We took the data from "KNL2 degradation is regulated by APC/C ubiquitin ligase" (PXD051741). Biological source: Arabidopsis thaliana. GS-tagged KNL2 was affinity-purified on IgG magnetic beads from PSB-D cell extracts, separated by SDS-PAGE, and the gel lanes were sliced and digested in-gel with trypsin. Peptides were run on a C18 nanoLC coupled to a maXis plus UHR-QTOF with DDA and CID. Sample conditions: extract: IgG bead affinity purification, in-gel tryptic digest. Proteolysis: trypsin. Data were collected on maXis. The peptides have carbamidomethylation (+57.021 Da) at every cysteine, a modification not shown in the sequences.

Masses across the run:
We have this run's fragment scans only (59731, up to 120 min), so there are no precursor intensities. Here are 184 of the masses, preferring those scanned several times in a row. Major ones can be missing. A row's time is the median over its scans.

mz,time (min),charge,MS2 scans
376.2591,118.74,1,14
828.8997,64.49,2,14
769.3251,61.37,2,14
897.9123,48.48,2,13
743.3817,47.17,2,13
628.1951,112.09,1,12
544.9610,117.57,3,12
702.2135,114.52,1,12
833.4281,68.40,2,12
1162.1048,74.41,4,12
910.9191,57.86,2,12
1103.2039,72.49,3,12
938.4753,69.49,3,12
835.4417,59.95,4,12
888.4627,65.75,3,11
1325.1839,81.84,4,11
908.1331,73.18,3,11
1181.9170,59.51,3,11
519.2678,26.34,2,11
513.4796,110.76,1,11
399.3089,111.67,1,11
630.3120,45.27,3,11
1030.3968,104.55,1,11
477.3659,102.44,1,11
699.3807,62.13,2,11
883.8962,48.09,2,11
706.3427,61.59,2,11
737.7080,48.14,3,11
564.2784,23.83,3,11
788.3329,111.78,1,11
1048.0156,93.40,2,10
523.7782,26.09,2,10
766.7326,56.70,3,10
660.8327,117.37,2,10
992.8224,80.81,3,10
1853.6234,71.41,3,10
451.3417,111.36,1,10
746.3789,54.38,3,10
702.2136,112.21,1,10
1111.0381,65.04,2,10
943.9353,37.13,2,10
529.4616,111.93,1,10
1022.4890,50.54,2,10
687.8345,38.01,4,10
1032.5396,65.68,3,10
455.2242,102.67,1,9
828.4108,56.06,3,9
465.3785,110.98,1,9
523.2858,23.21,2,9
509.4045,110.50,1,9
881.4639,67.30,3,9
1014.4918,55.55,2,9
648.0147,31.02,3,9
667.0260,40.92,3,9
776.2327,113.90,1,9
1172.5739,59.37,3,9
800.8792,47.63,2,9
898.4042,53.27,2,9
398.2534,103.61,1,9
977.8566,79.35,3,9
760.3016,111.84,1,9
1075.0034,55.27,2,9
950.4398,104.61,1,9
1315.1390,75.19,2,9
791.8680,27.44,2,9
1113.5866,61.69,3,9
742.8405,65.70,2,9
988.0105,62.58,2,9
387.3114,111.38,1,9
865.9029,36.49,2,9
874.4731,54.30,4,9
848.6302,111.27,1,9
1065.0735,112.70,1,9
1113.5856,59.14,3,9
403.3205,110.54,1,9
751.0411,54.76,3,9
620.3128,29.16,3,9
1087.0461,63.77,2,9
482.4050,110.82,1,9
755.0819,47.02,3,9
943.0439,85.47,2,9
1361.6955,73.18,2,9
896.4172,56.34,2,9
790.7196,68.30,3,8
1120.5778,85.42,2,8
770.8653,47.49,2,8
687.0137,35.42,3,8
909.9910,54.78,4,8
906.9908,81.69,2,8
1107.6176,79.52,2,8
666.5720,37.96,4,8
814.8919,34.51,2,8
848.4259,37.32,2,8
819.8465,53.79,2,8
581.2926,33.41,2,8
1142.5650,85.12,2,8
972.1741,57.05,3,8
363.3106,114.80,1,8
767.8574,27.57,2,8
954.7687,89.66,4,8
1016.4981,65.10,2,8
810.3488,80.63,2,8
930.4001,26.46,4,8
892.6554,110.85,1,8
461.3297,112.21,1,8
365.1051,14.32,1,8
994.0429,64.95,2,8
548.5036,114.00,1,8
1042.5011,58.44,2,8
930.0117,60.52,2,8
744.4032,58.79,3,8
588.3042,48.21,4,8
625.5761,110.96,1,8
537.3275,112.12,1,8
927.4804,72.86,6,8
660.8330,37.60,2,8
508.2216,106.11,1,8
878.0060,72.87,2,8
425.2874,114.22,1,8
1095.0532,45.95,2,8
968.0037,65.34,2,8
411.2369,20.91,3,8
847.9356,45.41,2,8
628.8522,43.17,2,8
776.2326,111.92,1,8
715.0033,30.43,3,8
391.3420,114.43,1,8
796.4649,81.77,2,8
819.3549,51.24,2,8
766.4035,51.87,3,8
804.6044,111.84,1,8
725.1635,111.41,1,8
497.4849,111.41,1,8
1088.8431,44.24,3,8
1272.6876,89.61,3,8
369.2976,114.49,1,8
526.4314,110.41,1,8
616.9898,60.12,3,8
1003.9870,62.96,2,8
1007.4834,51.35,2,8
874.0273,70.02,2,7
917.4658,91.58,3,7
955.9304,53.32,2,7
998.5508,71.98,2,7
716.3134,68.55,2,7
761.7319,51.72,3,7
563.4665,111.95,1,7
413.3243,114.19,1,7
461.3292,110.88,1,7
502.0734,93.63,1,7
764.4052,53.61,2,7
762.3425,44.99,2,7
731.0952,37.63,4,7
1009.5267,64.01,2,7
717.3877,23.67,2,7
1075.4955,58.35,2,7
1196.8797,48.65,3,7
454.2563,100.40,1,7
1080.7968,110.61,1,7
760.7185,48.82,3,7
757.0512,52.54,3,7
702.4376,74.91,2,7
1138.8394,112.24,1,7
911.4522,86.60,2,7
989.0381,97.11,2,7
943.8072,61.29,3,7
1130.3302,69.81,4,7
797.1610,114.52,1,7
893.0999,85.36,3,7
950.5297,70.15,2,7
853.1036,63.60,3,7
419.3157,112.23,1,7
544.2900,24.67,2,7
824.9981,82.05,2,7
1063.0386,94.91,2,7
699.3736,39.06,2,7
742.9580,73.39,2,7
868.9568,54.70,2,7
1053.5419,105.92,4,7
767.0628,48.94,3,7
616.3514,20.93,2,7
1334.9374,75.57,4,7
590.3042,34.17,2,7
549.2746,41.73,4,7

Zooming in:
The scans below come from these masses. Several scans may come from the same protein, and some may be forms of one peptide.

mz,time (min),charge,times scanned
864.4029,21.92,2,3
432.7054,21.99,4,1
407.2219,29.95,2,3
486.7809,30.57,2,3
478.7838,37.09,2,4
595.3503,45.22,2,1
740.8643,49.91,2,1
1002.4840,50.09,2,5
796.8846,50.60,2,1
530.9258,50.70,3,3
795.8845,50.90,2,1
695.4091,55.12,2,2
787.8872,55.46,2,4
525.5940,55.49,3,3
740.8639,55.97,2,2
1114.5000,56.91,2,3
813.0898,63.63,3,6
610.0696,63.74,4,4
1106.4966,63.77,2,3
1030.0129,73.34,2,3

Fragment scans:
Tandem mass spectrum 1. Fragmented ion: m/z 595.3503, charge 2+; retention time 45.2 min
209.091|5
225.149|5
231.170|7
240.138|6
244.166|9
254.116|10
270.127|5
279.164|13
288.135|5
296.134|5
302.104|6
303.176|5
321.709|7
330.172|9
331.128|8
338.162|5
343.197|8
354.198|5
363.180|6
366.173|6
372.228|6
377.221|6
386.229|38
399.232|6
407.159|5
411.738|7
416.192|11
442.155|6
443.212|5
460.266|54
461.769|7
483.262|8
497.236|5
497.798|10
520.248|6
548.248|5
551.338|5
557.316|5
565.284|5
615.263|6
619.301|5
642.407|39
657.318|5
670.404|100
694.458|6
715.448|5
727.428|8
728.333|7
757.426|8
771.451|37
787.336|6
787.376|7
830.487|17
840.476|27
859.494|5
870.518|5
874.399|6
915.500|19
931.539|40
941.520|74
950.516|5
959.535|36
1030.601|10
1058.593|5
Peptide: RFVGPITSTVL [very strong, 99%]
Protein: Cycloartenol synthase (CAS1, P38605)
Assignments:
- 231.170: y2
- 279.164: b5^2+
- 377.221: b7-H2O^2+
- 386.229: b7^2+
- 460.266: b4
- 557.316: b5
- 642.407: a6
- 670.404: b6
- 771.451: b7
- 840.476: b8-H2O
- 931.539: a9
- 941.520: b9-H2O
- 959.535: b9
- 1030.601: a10
- 1058.593: b10

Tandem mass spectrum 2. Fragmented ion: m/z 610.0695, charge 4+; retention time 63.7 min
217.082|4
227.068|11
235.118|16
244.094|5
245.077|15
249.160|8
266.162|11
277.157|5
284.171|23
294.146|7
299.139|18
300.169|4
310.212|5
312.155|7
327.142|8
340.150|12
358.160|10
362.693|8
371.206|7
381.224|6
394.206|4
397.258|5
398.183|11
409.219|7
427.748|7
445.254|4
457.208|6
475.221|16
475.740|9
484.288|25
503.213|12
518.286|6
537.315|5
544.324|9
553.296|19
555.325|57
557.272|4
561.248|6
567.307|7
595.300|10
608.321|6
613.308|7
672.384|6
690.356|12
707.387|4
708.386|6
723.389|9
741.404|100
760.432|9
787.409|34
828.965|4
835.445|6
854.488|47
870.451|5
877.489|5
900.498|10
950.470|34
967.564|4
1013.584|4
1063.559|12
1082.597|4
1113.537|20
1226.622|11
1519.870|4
Peptide: EDLYYPHPLVQDILWASLHK [very strong, 99%]
Protein: Cycloartenol synthase (CAS1, P38605)
Assignments:
- 217.082: a2
- 227.068: b2-H2O
- 235.118: int PH
- 244.094: int QD
- 245.077: b2
- 249.160: int LY-CO
- 266.162: y2-H2O
- 277.157: int LY
- 284.171: y2
- 300.169: int LW
- 310.212: int PLV
- 340.150: b3-H2O
- 358.160: b3
- 362.693: y6-NH3^2+
- 371.206: y6^2+
- 397.258: y3
- 398.183: int YPH
- 409.219: int ASLH
- 427.748: y7^2+
- 445.254: int PHPL
- 484.288: y4
- 503.213: b4-H2O
- 537.315: y5-H2O
- 544.324: int PHPLV
- 553.296: int PLVQD
- 555.325: y5
- 561.248: int YYPH
- 672.384: int PHPLVQ
- 723.389: y6-H2O
- 741.404: y6
- 760.432: y13^2+
- 828.965: y14^2+
- 854.488: y7
- 877.489: y15^2+
- 967.564: y8
- 1082.597: y9
- 1519.870: y13

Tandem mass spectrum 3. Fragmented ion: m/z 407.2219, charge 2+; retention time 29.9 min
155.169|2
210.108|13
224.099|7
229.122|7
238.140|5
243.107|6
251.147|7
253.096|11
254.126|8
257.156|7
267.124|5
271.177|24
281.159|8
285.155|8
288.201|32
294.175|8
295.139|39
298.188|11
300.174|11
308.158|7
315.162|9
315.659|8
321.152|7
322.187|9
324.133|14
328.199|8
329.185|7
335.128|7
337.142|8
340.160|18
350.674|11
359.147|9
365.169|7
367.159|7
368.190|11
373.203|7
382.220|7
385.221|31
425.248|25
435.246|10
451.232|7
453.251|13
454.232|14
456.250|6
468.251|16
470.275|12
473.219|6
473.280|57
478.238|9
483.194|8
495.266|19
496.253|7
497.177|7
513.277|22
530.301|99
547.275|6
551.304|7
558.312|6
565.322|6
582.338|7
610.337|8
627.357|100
Peptide: WPGANLR [strong, 90%]
Protein: Cycloartenol synthase (CAS1, P38605)
Assignments:
- 243.107: int GAN
- 271.177: y2-NH3
- 288.201: y2
- 340.160: int PGAN
- 385.221: y3-NH3
- 456.250: y4-NH3
- 473.280: y4
- 513.277: y5-NH3
- 530.301: y5
- 610.337: y6-NH3
- 627.357: y6

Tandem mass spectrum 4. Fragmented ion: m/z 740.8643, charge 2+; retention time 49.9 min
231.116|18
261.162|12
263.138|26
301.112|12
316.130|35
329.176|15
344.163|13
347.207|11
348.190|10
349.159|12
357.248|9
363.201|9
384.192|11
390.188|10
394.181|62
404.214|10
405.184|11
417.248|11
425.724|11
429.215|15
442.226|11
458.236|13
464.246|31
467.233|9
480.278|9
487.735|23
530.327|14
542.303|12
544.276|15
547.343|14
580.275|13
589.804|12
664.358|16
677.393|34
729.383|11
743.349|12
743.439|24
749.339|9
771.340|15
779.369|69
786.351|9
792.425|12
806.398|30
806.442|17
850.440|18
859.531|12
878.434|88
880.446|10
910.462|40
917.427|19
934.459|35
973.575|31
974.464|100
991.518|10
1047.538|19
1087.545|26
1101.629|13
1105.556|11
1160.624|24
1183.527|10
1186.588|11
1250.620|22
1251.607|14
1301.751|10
Peptide: MVYLPM(ox)SYLYGK [strong, 90%]
Protein: Cycloartenol synthase (CAS1, P38605) (or a close relative)
Assignments:
- 231.116: b2
- 394.181: b3
- 480.278: y4
- 487.735: y8^2+
- 544.276: y9^2+
- 771.340: int PM(ox)SYLY
- 910.462: y8-CH4SO
- 974.464: y8
- 1087.545: y9
- 1250.620: y10

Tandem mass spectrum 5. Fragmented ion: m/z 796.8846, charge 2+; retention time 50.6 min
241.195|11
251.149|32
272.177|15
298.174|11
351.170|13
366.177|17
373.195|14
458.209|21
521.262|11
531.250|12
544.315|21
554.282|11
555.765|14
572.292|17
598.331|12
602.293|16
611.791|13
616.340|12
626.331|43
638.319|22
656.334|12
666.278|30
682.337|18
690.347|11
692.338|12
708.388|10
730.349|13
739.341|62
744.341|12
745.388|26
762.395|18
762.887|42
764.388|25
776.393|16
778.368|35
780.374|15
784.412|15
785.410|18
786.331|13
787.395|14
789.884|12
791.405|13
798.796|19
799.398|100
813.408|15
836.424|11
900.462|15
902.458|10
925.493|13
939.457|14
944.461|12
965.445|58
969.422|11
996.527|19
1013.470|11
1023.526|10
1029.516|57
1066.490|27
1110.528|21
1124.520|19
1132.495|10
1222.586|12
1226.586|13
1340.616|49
Peptide: IHDFLWLAEDGM(ox)K isolated at M+2 [very strong, 99%]
Protein: Cycloartenol synthase (CAS1, P38605)
Assignments:
- 251.149: b2
- 351.170: y3
- 366.177: b3
- 531.250: y9-NH3^2+
- 554.282: b9-H2O^2+
- 598.331: a5
- 611.791: b10-H2O^2+
- 626.331: b5
- 666.278: y6
- 739.341: y12^2+
- 925.493: b7
- 965.445: y8
- 996.527: b8
- 1222.586: b10-H2O
- 1340.616: y11

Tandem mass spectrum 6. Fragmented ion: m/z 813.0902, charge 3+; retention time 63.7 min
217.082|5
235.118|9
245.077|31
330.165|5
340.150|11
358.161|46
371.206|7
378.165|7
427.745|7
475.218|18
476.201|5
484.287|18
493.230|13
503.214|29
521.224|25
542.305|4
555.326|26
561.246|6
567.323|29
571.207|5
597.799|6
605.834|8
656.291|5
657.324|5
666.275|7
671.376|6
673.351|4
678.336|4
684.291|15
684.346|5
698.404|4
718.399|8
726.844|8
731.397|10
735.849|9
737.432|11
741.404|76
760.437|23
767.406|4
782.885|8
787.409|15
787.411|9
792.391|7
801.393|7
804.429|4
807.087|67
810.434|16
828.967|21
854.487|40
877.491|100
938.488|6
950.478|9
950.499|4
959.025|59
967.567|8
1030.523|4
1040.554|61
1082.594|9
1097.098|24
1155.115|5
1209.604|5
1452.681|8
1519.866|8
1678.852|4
The same neutral mass as scan 2, in a different charge state and at about the same time. Shared peaks include that scan's y7, y7^2+, y8, y9, y13, y13^2+, y14^2+ and y15^2+.
Peptide: EDLYYPHPLVQDILWASLHK [very strong, 99%]
Protein: Cycloartenol synthase (CAS1, P38605)
Assignments:
- 217.082: a2
- 235.118: int PH
- 245.077: b2
- 330.165: a3
- 340.150: b3-H2O
- 358.161: b3
- 371.206: y6^2+
- 427.745: y7^2+
- 484.287: y4
- 493.230: a4
- 503.214: b4-H2O
- 521.224: b4
- 555.326: y5
- 561.246: int YYPH
- 605.834: y10^2+
- 656.291: a5
- 666.275: b5-H2O
- 678.336: b11^2+
- 684.291: b5
- 726.844: b12-H2O^2+
- 735.849: b12^2+
- 741.404: y6
- 760.437: y13^2+
- 792.391: b13^2+
- 807.087: prec-H2O^3+
- 828.967: y14^2+
- 854.487: y7
- 877.491: y15^2+
- 959.025: y16^2+
- 967.567: y8
- 1040.554: y17^2+
- 1082.594: y9
- 1097.098: y18^2+
- 1209.604: b10-H2O
- 1452.681: b12-H2O
- 1519.866: y13
- 1678.852: b14-H2O

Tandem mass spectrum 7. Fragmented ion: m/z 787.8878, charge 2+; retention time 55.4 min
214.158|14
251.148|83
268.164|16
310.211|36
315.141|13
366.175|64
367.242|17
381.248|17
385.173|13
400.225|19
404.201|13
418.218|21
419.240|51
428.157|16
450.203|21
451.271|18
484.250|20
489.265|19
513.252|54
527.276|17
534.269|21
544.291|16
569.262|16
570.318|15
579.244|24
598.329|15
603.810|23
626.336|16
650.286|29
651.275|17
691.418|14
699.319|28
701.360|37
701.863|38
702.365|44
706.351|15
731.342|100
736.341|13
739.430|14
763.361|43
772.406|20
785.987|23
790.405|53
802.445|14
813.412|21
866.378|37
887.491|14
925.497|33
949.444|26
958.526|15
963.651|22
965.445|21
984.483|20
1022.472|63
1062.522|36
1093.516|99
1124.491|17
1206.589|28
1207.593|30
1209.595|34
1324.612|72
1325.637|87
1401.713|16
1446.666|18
Peptide: IHDFLWLAEDGMK [very strong, 99%]
Protein: Cycloartenol synthase (CAS1, P38605)
Assignments:
- 251.148: b2
- 366.175: b3
- 450.203: y4
- 513.252: b4
- 579.244: y5
- 598.329: a5
- 626.336: b5
- 650.286: y6
- 731.342: y12^2+
- 763.361: y7
- 925.497: b7
- 949.444: y8
- 1062.522: y9
- 1209.595: y10
- 1324.612: y11

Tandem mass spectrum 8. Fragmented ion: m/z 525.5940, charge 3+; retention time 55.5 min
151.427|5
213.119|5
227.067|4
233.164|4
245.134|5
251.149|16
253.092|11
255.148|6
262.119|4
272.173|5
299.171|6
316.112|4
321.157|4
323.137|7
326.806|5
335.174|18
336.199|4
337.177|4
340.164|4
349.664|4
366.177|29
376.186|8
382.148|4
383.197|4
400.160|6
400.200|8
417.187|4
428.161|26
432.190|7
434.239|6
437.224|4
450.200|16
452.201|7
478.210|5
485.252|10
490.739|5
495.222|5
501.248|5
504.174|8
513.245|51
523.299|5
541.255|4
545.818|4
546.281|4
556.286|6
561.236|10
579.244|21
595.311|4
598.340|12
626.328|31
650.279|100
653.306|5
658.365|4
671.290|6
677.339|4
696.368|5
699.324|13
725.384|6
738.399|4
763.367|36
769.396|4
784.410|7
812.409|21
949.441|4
The same neutral mass as scan 7, in a different charge state and at about the same time. Recurring here: that scan's b3, b4, b5, y4, y5, y6, y7 and y8.
Peptide: IHDFLWLAEDGMK [very strong, 99%]
Protein: Cycloartenol synthase (CAS1, P38605)
Assignments:
- 251.149: b2
- 253.092: int HD
- 316.112: int AED
- 335.174: y3
- 366.177: b3
- 376.186: int DFL
- 400.160: int HDF
- 432.190: y4-H2O
- 450.200: y4
- 485.252: a4
- 513.245: b4
- 561.236: y5-H2O
- 579.244: y5
- 626.328: b5
- 650.279: y6
- 763.367: y7
- 784.410: a6
- 812.409: b6
- 949.441: y8

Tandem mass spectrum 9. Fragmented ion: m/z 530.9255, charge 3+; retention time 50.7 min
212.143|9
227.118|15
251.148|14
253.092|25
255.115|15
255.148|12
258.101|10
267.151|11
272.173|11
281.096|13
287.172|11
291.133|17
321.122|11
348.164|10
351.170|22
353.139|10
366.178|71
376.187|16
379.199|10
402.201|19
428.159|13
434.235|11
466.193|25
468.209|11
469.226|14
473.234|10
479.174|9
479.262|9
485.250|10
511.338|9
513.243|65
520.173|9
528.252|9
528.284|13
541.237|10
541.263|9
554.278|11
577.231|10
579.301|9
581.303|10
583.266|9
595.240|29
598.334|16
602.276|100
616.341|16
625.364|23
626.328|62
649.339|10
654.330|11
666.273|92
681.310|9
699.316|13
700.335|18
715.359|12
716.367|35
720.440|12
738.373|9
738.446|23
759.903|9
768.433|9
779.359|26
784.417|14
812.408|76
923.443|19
Relative to scan 7, the neutral mass is about 15.99 Da heavier. Recurring here: scan 7's b2, b3, b4 and b5. Shifted by that mass: that scan's y4 to 466.193, y5 to 595.240, y6 to 666.273, y7 to 779.359.
Peptide: IHDFLWLAEDGM(ox)K [very strong, 99%]
Protein: Cycloartenol synthase (CAS1, P38605)
Assignments:
- 251.148: b2
- 253.092: int HD
- 287.172: y3-CH4SO
- 348.164: b3-H2O
- 351.170: y3
- 366.178: b3
- 376.187: int DFL
- 466.193: y4
- 485.250: a4
- 513.243: b4
- 554.278: b9-H2O^2+
- 577.231: y5-H2O
- 595.240: y5
- 598.334: a5
- 602.276: y6-CH4SO
- 626.328: b5
- 666.273: y6
- 715.359: y7-CH4SO
- 779.359: y7
- 784.417: a6
- 812.408: b6

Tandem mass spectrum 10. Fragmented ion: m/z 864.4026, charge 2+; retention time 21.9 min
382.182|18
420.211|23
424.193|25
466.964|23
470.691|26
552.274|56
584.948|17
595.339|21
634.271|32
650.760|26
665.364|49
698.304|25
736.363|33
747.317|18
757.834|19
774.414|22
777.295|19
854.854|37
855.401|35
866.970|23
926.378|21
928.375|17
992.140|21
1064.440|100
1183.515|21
Peptide: TAIEHIHYEDENTR [strong, 90%]
Protein: Cycloartenol synthase (CAS1, P38605)
Assignments:
- 552.274: b5
- 634.271: y5
- 665.364: b6
- 855.401: prec-H2O^2+
- 926.378: y7

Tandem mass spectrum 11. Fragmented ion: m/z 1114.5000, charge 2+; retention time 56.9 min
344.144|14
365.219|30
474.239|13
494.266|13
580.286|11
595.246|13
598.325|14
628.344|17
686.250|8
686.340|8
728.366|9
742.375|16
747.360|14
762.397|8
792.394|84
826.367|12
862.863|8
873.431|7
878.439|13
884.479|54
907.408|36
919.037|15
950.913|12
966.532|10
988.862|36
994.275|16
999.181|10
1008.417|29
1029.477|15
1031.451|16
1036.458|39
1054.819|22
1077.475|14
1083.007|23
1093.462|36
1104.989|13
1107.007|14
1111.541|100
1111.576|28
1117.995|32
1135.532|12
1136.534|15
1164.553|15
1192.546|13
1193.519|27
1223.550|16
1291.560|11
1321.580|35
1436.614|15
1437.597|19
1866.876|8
Peptide: VLNM(ox)LCCWVEDPNSEAFK [very strong, 99%]
Protein: Cycloartenol synthase (CAS1, P38605)
Assignments:
- 365.219: y3
- 474.239: b4
- 494.266: y4
- 747.360: b6
- 792.394: y7
- 907.408: y8
- 1008.417: y16^2+
- 1036.458: y9
- 1093.462: b8
- 1135.532: y10
- 1136.534: y10 isotope
- 1192.546: b9
- 1321.580: b10
- 1436.614: b11

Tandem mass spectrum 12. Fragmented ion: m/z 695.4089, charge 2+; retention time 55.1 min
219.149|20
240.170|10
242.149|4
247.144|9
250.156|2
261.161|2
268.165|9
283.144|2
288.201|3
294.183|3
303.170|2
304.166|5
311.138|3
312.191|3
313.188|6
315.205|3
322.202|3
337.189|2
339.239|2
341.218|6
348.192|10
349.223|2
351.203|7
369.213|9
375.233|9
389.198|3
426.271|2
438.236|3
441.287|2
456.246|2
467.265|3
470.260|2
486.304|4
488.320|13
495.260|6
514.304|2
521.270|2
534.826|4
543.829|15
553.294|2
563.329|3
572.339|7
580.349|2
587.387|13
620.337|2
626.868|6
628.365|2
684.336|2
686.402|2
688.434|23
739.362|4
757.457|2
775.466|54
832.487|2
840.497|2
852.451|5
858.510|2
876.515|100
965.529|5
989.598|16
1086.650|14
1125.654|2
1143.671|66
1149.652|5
Peptide: FVGPITSTVLSLR [very strong, 99%]
Protein: Cycloartenol synthase (CAS1, P38605)
Assignments:
- 219.149: a2
- 247.144: b2
- 268.165: int GPI
- 288.201: y2
- 294.183: int PIT-H2O
- 304.166: b3
- 312.191: int PIT
- 369.213: int GPIT
- 375.233: y3
- 486.304: a5
- 488.320: y4
- 514.304: b5
- 534.826: y10-H2O^2+
- 543.829: y10^2+
- 563.329: y11-H2O^2+
- 572.339: y11^2+
- 587.387: y5
- 686.402: prec-H2O^2+
- 688.434: y6
- 757.457: y7-H2O
- 775.466: y7
- 858.510: y8-H2O
- 876.515: y8
- 989.598: y9
- 1086.650: y10
- 1125.654: y11-H2O
- 1143.671: y11
Further peaks fit a co-eluting peptide: LQAILLADSFATK [z=2] - b2 242.149, b3 313.188, b4 426.271, y5 553.294, y7 739.362, y8 852.451, y9 965.529, y11 1149.652

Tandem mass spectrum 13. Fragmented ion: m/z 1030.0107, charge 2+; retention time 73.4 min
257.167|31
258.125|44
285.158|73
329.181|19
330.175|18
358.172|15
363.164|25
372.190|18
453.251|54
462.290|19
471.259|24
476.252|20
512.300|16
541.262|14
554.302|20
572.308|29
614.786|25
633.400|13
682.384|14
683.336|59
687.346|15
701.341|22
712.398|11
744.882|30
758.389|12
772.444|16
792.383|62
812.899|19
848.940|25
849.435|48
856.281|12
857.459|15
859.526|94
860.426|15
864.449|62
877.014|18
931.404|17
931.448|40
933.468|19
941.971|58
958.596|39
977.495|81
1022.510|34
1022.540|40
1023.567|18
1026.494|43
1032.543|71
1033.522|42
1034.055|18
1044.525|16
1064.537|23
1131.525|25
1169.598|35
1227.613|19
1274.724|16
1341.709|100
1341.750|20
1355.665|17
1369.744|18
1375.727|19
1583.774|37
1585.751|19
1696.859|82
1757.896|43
Compared with scan 6, this peptide measures about 378.24 Da lighter. Recurring here: scan 6's b13^2+. Moved by the same mass: that scan's y6 to 363.164 (y3 here), y7 to 476.252 (y4 here).
Peptide: EDLYYPHPLVQDILWAS [moderate, 70%]; else something else [very weak, 30%]
Protein: Cycloartenol synthase (CAS1, P38605), if the peptide is right
Assignments:
- 363.164: y3
- 476.252: y4
- 792.383: b13^2+
- 848.940: b14^2+
- 849.435: b14^2+ isotope
- 933.468: b15-NH3^2+
- 941.971: b15^2+
- 977.495: b16^2+
- 1227.613: b10
- 1355.665: b11
- 1375.727: y12
- 1583.774: b13
- 1696.859: b14

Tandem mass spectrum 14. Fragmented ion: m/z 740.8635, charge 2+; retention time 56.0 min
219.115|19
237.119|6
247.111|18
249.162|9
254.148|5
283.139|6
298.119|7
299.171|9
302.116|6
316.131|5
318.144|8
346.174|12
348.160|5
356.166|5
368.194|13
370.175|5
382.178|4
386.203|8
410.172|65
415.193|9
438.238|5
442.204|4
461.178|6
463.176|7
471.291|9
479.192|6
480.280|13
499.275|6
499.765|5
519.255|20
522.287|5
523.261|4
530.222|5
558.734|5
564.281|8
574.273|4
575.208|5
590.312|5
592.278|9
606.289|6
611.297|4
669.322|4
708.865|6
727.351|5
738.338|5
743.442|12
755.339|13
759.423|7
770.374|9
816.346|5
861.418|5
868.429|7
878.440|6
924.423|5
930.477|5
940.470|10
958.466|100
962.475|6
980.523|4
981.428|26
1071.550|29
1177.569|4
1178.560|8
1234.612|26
Peptide: M(ox)VYLPMSYLYGK [strong, 90%]
Protein: Cycloartenol synthase (CAS1, P38605) (or a close relative)
Assignments:
- 219.115: a2
- 247.111: b2
- 298.119: int PMS-H2O
- 316.131: int PMS
- 346.174: b3-CH4SO
- 382.178: a3
- 410.172: b3
- 479.192: int PMSY
- 480.280: y4
- 523.261: b4
- 592.278: int PMSYL
- 708.865: prec-CH4SO^2+
- 755.339: int PMSYLY
- 861.418: y7
- 958.466: y8
- 1071.550: y9
- 1234.612: y10

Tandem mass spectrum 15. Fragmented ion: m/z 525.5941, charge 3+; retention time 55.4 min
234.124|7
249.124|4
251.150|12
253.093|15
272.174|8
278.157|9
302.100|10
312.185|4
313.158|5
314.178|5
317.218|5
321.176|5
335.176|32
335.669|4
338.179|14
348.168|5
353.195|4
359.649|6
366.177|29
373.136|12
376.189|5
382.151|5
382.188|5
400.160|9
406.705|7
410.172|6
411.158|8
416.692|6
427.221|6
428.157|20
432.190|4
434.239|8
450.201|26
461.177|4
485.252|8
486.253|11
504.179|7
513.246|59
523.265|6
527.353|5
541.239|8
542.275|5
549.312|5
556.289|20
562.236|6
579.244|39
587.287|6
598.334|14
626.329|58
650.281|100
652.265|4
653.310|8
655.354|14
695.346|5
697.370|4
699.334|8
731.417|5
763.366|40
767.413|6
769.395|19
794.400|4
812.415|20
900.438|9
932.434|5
The same precursor as scan 8 and at about the same time. The peaks in common include that scan's b4, b5, b6, y3, y4, y5, y6 and y7.
Peptide: IHDFLWLAEDGMK [very strong, 99%]
Protein: Cycloartenol synthase (CAS1, P38605)
Assignments:
- 251.150: b2
- 253.093: int HD
- 278.157: y2
- 302.100: int EDG
- 335.176: y3
- 338.179: a3
- 348.168: b3-H2O
- 366.177: b3
- 373.136: int AEDG
- 376.189: int DFL
- 382.188: y7^2+
- 400.160: int HDF
- 406.705: b6^2+
- 432.190: y4-H2O
- 450.201: y4
- 485.252: a4
- 513.246: b4
- 579.244: y5
- 598.334: a5
- 626.329: b5
- 650.281: y6
- 763.366: y7
- 794.400: b6-H2O
- 812.415: b6

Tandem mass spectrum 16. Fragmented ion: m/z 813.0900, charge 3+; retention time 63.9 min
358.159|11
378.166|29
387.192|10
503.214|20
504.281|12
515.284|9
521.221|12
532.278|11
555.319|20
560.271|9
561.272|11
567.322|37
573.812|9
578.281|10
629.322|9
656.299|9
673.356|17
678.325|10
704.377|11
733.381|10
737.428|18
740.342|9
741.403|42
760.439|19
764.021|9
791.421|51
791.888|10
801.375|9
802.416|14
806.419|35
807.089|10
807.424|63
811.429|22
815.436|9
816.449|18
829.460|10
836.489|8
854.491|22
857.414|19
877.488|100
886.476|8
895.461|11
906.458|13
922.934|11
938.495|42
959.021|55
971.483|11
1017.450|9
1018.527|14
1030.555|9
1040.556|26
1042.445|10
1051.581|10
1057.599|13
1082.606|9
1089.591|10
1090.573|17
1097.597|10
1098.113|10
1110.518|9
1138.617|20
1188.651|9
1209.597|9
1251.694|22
The same precursor as scan 6 and at about the same time. Recurring here: that scan's y5, y6, y7, y9, y13^2+, y15^2+, y16^2+ and y17^2+.
Peptide: EDLYYPHPLVQDILWASLHK [strong, 90%]
Protein: Cycloartenol synthase (CAS1, P38605)
Assignments:
- 358.159: b3
- 503.214: b4-H2O
- 521.221: b4
- 555.319: y5
- 678.325: b11^2+
- 741.403: y6
- 760.439: y13^2+
- 807.089: prec-H2O^3+
- 807.424: prec-NH3^3+
- 836.489: y7-H2O
- 854.491: y7
- 877.488: y15^2+
- 959.021: y16^2+
- 1040.556: y17^2+
- 1082.606: y9
- 1110.518: b9-H2O
- 1209.597: b10-H2O

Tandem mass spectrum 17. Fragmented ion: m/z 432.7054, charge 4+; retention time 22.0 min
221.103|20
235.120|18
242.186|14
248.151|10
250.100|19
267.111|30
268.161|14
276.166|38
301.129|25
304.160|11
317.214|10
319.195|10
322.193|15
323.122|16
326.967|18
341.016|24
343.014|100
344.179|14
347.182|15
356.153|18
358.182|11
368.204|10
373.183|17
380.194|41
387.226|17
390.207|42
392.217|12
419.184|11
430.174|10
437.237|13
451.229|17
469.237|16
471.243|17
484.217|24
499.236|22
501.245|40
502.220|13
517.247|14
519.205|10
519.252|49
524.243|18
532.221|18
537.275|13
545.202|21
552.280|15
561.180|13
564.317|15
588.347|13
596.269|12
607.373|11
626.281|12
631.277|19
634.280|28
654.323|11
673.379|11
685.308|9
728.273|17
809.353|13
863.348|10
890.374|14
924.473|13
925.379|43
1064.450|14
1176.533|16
Peptide: TAIEHIHYEDENTR [strong, 90%]
Protein: Cycloartenol synthase (CAS1, P38605)
Assignments:
- 268.161: b3-H2O
- 276.166: y2
- 373.183: y3-NH3
- 380.194: int IEH
- 390.207: y3
- 430.174: int HYE
- 451.229: int AIEH
- 501.245: y4-H2O
- 502.220: y4-NH3
- 519.252: y4
- 532.221: y8^2+
- 545.202: int HYED
- 552.280: b5
- 596.269: b10-H2O^2+
- 634.280: y5
- 1176.533: y9

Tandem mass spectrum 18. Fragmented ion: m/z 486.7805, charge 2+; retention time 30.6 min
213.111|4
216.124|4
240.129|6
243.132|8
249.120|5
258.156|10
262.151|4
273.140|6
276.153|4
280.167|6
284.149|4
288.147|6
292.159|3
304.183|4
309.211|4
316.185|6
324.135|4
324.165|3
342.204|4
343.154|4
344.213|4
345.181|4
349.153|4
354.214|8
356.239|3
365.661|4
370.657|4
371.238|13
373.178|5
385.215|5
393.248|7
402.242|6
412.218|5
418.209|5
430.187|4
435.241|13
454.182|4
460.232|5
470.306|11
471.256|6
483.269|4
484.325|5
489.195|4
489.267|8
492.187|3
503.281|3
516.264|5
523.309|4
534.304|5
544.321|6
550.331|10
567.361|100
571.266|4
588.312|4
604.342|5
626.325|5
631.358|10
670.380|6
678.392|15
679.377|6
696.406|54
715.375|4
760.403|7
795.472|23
Peptide: IVEPVLM(ox)R [strong, 90%]
Protein: Cycloartenol synthase (CAS1, P38605)
Assignments:
- 258.156: y2-CH4SO
- 316.185: y5^2+
- 342.204: b3
- 371.238: y3-CH4SO
- 418.209: y3-NH3
- 435.241: y3
- 470.306: y4-CH4SO
- 534.304: y4
- 567.361: y5-CH4SO
- 631.358: y5
- 696.406: y6-CH4SO
- 760.403: y6
- 795.472: y7-CH4SO

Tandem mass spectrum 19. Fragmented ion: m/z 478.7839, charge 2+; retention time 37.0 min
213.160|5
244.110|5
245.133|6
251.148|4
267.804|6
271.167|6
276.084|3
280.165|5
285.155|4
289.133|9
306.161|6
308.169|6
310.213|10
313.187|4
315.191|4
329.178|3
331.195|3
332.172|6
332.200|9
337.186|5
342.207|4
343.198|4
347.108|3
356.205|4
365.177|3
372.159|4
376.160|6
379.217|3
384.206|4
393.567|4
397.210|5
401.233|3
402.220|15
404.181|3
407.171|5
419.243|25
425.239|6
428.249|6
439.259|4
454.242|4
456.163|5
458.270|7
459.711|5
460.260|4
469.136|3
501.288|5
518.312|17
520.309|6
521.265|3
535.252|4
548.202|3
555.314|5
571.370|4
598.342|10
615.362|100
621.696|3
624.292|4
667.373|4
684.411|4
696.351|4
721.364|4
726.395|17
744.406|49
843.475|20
Compared with scan 18, this peptide measures about 15.99 Da lighter. Recurring here: that scan's b3. Moved by the same mass: scan 18's y3 to 419.243, y4 to 518.312, y5 to 615.362, y6 to 744.406.
Peptide: IVEPVLMR [very strong, 99%]
Protein: Cycloartenol synthase (CAS1, P38605)
Assignments:
- 213.160: b2
- 245.133: int LM
- 251.148: y4-NH3^2+
- 289.133: y2-NH3
- 306.161: y2
- 310.213: int PVL
- 342.207: b3
- 401.233: y3-H2O
- 402.220: y3-NH3
- 419.243: y3
- 425.239: int VEPV
- 439.259: b4
- 501.288: y4-NH3
- 518.312: y4
- 520.309: b5-H2O
- 598.342: y5-NH3
- 615.362: y5
- 726.395: y6-H2O
- 744.406: y6
- 843.475: y7

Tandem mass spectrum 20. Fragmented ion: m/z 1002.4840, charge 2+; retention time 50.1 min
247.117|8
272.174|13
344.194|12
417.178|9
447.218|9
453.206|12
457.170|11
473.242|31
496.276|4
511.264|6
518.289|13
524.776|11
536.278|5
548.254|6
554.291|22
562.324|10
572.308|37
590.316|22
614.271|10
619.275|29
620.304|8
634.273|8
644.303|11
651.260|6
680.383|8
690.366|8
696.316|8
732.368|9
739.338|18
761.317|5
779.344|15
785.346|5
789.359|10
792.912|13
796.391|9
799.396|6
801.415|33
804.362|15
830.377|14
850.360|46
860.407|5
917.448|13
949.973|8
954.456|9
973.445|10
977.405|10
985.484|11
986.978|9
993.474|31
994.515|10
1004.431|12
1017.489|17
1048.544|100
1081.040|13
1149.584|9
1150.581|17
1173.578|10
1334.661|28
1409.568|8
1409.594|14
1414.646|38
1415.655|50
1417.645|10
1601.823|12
Peptide: ELFTVPYHEVNWNEAR [weak, 40%]; else something else [weak, 60%]
Protein: Cycloartenol synthase (CAS1, P38605), if the peptide is right
Assignments:
- 473.242: b4-H2O
- 562.324: a5
- 572.308: b5-H2O
- 590.316: b5
- 789.359: y6
- 993.474: prec-H2O^2+
- 1017.489: y8
- 1414.646: y11
- 1415.655: y11 isotope

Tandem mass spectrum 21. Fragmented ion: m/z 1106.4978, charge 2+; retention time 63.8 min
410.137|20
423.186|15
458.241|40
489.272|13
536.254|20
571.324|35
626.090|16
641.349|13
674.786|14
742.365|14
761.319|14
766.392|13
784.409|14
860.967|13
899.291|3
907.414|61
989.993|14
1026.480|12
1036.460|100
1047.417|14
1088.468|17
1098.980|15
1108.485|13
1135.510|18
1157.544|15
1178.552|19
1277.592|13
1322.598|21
Against scan 11, this peptide measures about 16.00 Da lighter. Shared peaks include that scan's y8, y9 and y10. Moved by the same mass: scan 11's b4 to 458.241.
Peptide: VLNMLCCWVEDPNSEAFK [strong, 90%]
Protein: Cycloartenol synthase (CAS1, P38605)
Assignments:
- 458.241: b4
- 571.324: b5
- 907.414: y8
- 1036.460: y9
- 1135.510: y10

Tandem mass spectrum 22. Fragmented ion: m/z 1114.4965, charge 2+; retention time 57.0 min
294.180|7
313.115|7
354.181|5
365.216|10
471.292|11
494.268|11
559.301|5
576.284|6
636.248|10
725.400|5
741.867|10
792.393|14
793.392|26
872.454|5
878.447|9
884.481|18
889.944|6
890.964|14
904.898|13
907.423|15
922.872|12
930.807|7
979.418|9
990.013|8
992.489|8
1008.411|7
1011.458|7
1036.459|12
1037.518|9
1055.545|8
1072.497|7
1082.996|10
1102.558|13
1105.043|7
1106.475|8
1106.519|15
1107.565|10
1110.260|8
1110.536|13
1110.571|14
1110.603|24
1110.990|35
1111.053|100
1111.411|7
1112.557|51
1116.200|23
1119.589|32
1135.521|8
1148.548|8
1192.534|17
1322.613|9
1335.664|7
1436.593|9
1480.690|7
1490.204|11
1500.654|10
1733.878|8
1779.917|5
Same precursor as scan 11 and at about the same time. The peaks in common include that scan's b11, y3, y4, y7, y8, y9, y10 and y16^2+.
Peptide: VLNM(ox)LCCWVEDPNSEAFK [strong, 90%]
Protein: Cycloartenol synthase (CAS1, P38605)
Assignments:
- 294.180: y2
- 365.216: y3
- 494.268: y4
- 792.393: y7
- 907.423: y8
- 1008.411: y16^2+
- 1036.459: y9
- 1135.521: y10
- 1192.534: b9
- 1436.593: b11

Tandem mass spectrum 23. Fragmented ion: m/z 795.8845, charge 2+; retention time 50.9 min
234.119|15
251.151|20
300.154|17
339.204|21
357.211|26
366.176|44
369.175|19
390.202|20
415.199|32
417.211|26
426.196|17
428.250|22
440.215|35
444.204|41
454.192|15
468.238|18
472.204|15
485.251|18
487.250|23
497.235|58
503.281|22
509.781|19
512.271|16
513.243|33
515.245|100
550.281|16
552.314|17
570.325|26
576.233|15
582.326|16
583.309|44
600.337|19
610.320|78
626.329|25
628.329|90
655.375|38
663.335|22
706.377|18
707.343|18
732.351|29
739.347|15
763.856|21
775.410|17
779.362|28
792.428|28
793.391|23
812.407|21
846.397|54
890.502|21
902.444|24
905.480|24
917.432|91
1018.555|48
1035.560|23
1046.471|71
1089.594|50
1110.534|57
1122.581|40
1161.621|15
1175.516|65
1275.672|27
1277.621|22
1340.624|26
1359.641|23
Same neutral mass as scan 9, at another charge and at about the same time. Recurring here: scan 9's b2, b3, b4, b5, b6 and y7.
Peptide: IHDFLWLAEDGM(ox)K [strong, 90%]
Protein: Cycloartenol synthase (CAS1, P38605)
Assignments:
- 251.151: b2
- 366.176: b3
- 485.251: a4
- 513.243: b4
- 626.329: b5
- 707.343: y12-CH4SO^2+
- 739.347: y12^2+
- 779.362: y7
- 812.407: b6
- 1340.624: y11

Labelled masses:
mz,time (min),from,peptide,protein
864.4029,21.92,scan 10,TAIEHIHYEDENTR,CAS1
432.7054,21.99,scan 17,TAIEHIHYEDENTR,CAS1
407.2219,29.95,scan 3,WPGANLR,CAS1
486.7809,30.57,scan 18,IVEPVLM(ox)R,CAS1
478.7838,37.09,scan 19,IVEPVLMR,CAS1
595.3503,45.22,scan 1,RFVGPITSTVL,CAS1
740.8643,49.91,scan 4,MVYLPM(ox)SYLYGK,CAS1 (or a close relative)
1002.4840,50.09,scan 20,ELFTVPYHEVNWNEAR (only a guess),"CAS1, if the peptide is right"
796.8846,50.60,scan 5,IHDFLWLAEDGM(ox)K isolated at M+2,CAS1
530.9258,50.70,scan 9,IHDFLWLAEDGM(ox)K,CAS1
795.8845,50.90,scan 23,IHDFLWLAEDGM(ox)K,CAS1
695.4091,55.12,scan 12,FVGPITSTVLSLR,CAS1
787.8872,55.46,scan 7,IHDFLWLAEDGMK,CAS1
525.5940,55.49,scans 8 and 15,IHDFLWLAEDGMK,CAS1
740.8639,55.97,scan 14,M(ox)VYLPMSYLYGK,CAS1 (or a close relative)
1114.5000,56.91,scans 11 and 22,VLNM(ox)LCCWVEDPNSEAFK,CAS1
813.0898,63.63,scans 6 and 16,EDLYYPHPLVQDILWASLHK,CAS1
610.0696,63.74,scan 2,EDLYYPHPLVQDILWASLHK,CAS1
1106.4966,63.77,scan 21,VLNMLCCWVEDPNSEAFK,CAS1
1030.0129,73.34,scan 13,EDLYYPHPLVQDILWAS (uncertain),"CAS1, if the peptide is right"

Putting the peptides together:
- Scans 1, 2, 3, 4, 5, 6, 7, 8, 9, 10, 11, 12, 14, 15, 16, 17, 18, 19, 21, 22 and 23: 9 peptides of Cycloartenol synthase (CAS1, P38605). These scans cover residues 260-285, 308-342, 348-361, 371-388 and 394-406 of its 759 residues. 1 of the peptides could also come from a close relative. Scans 13 and 20 may belong here too.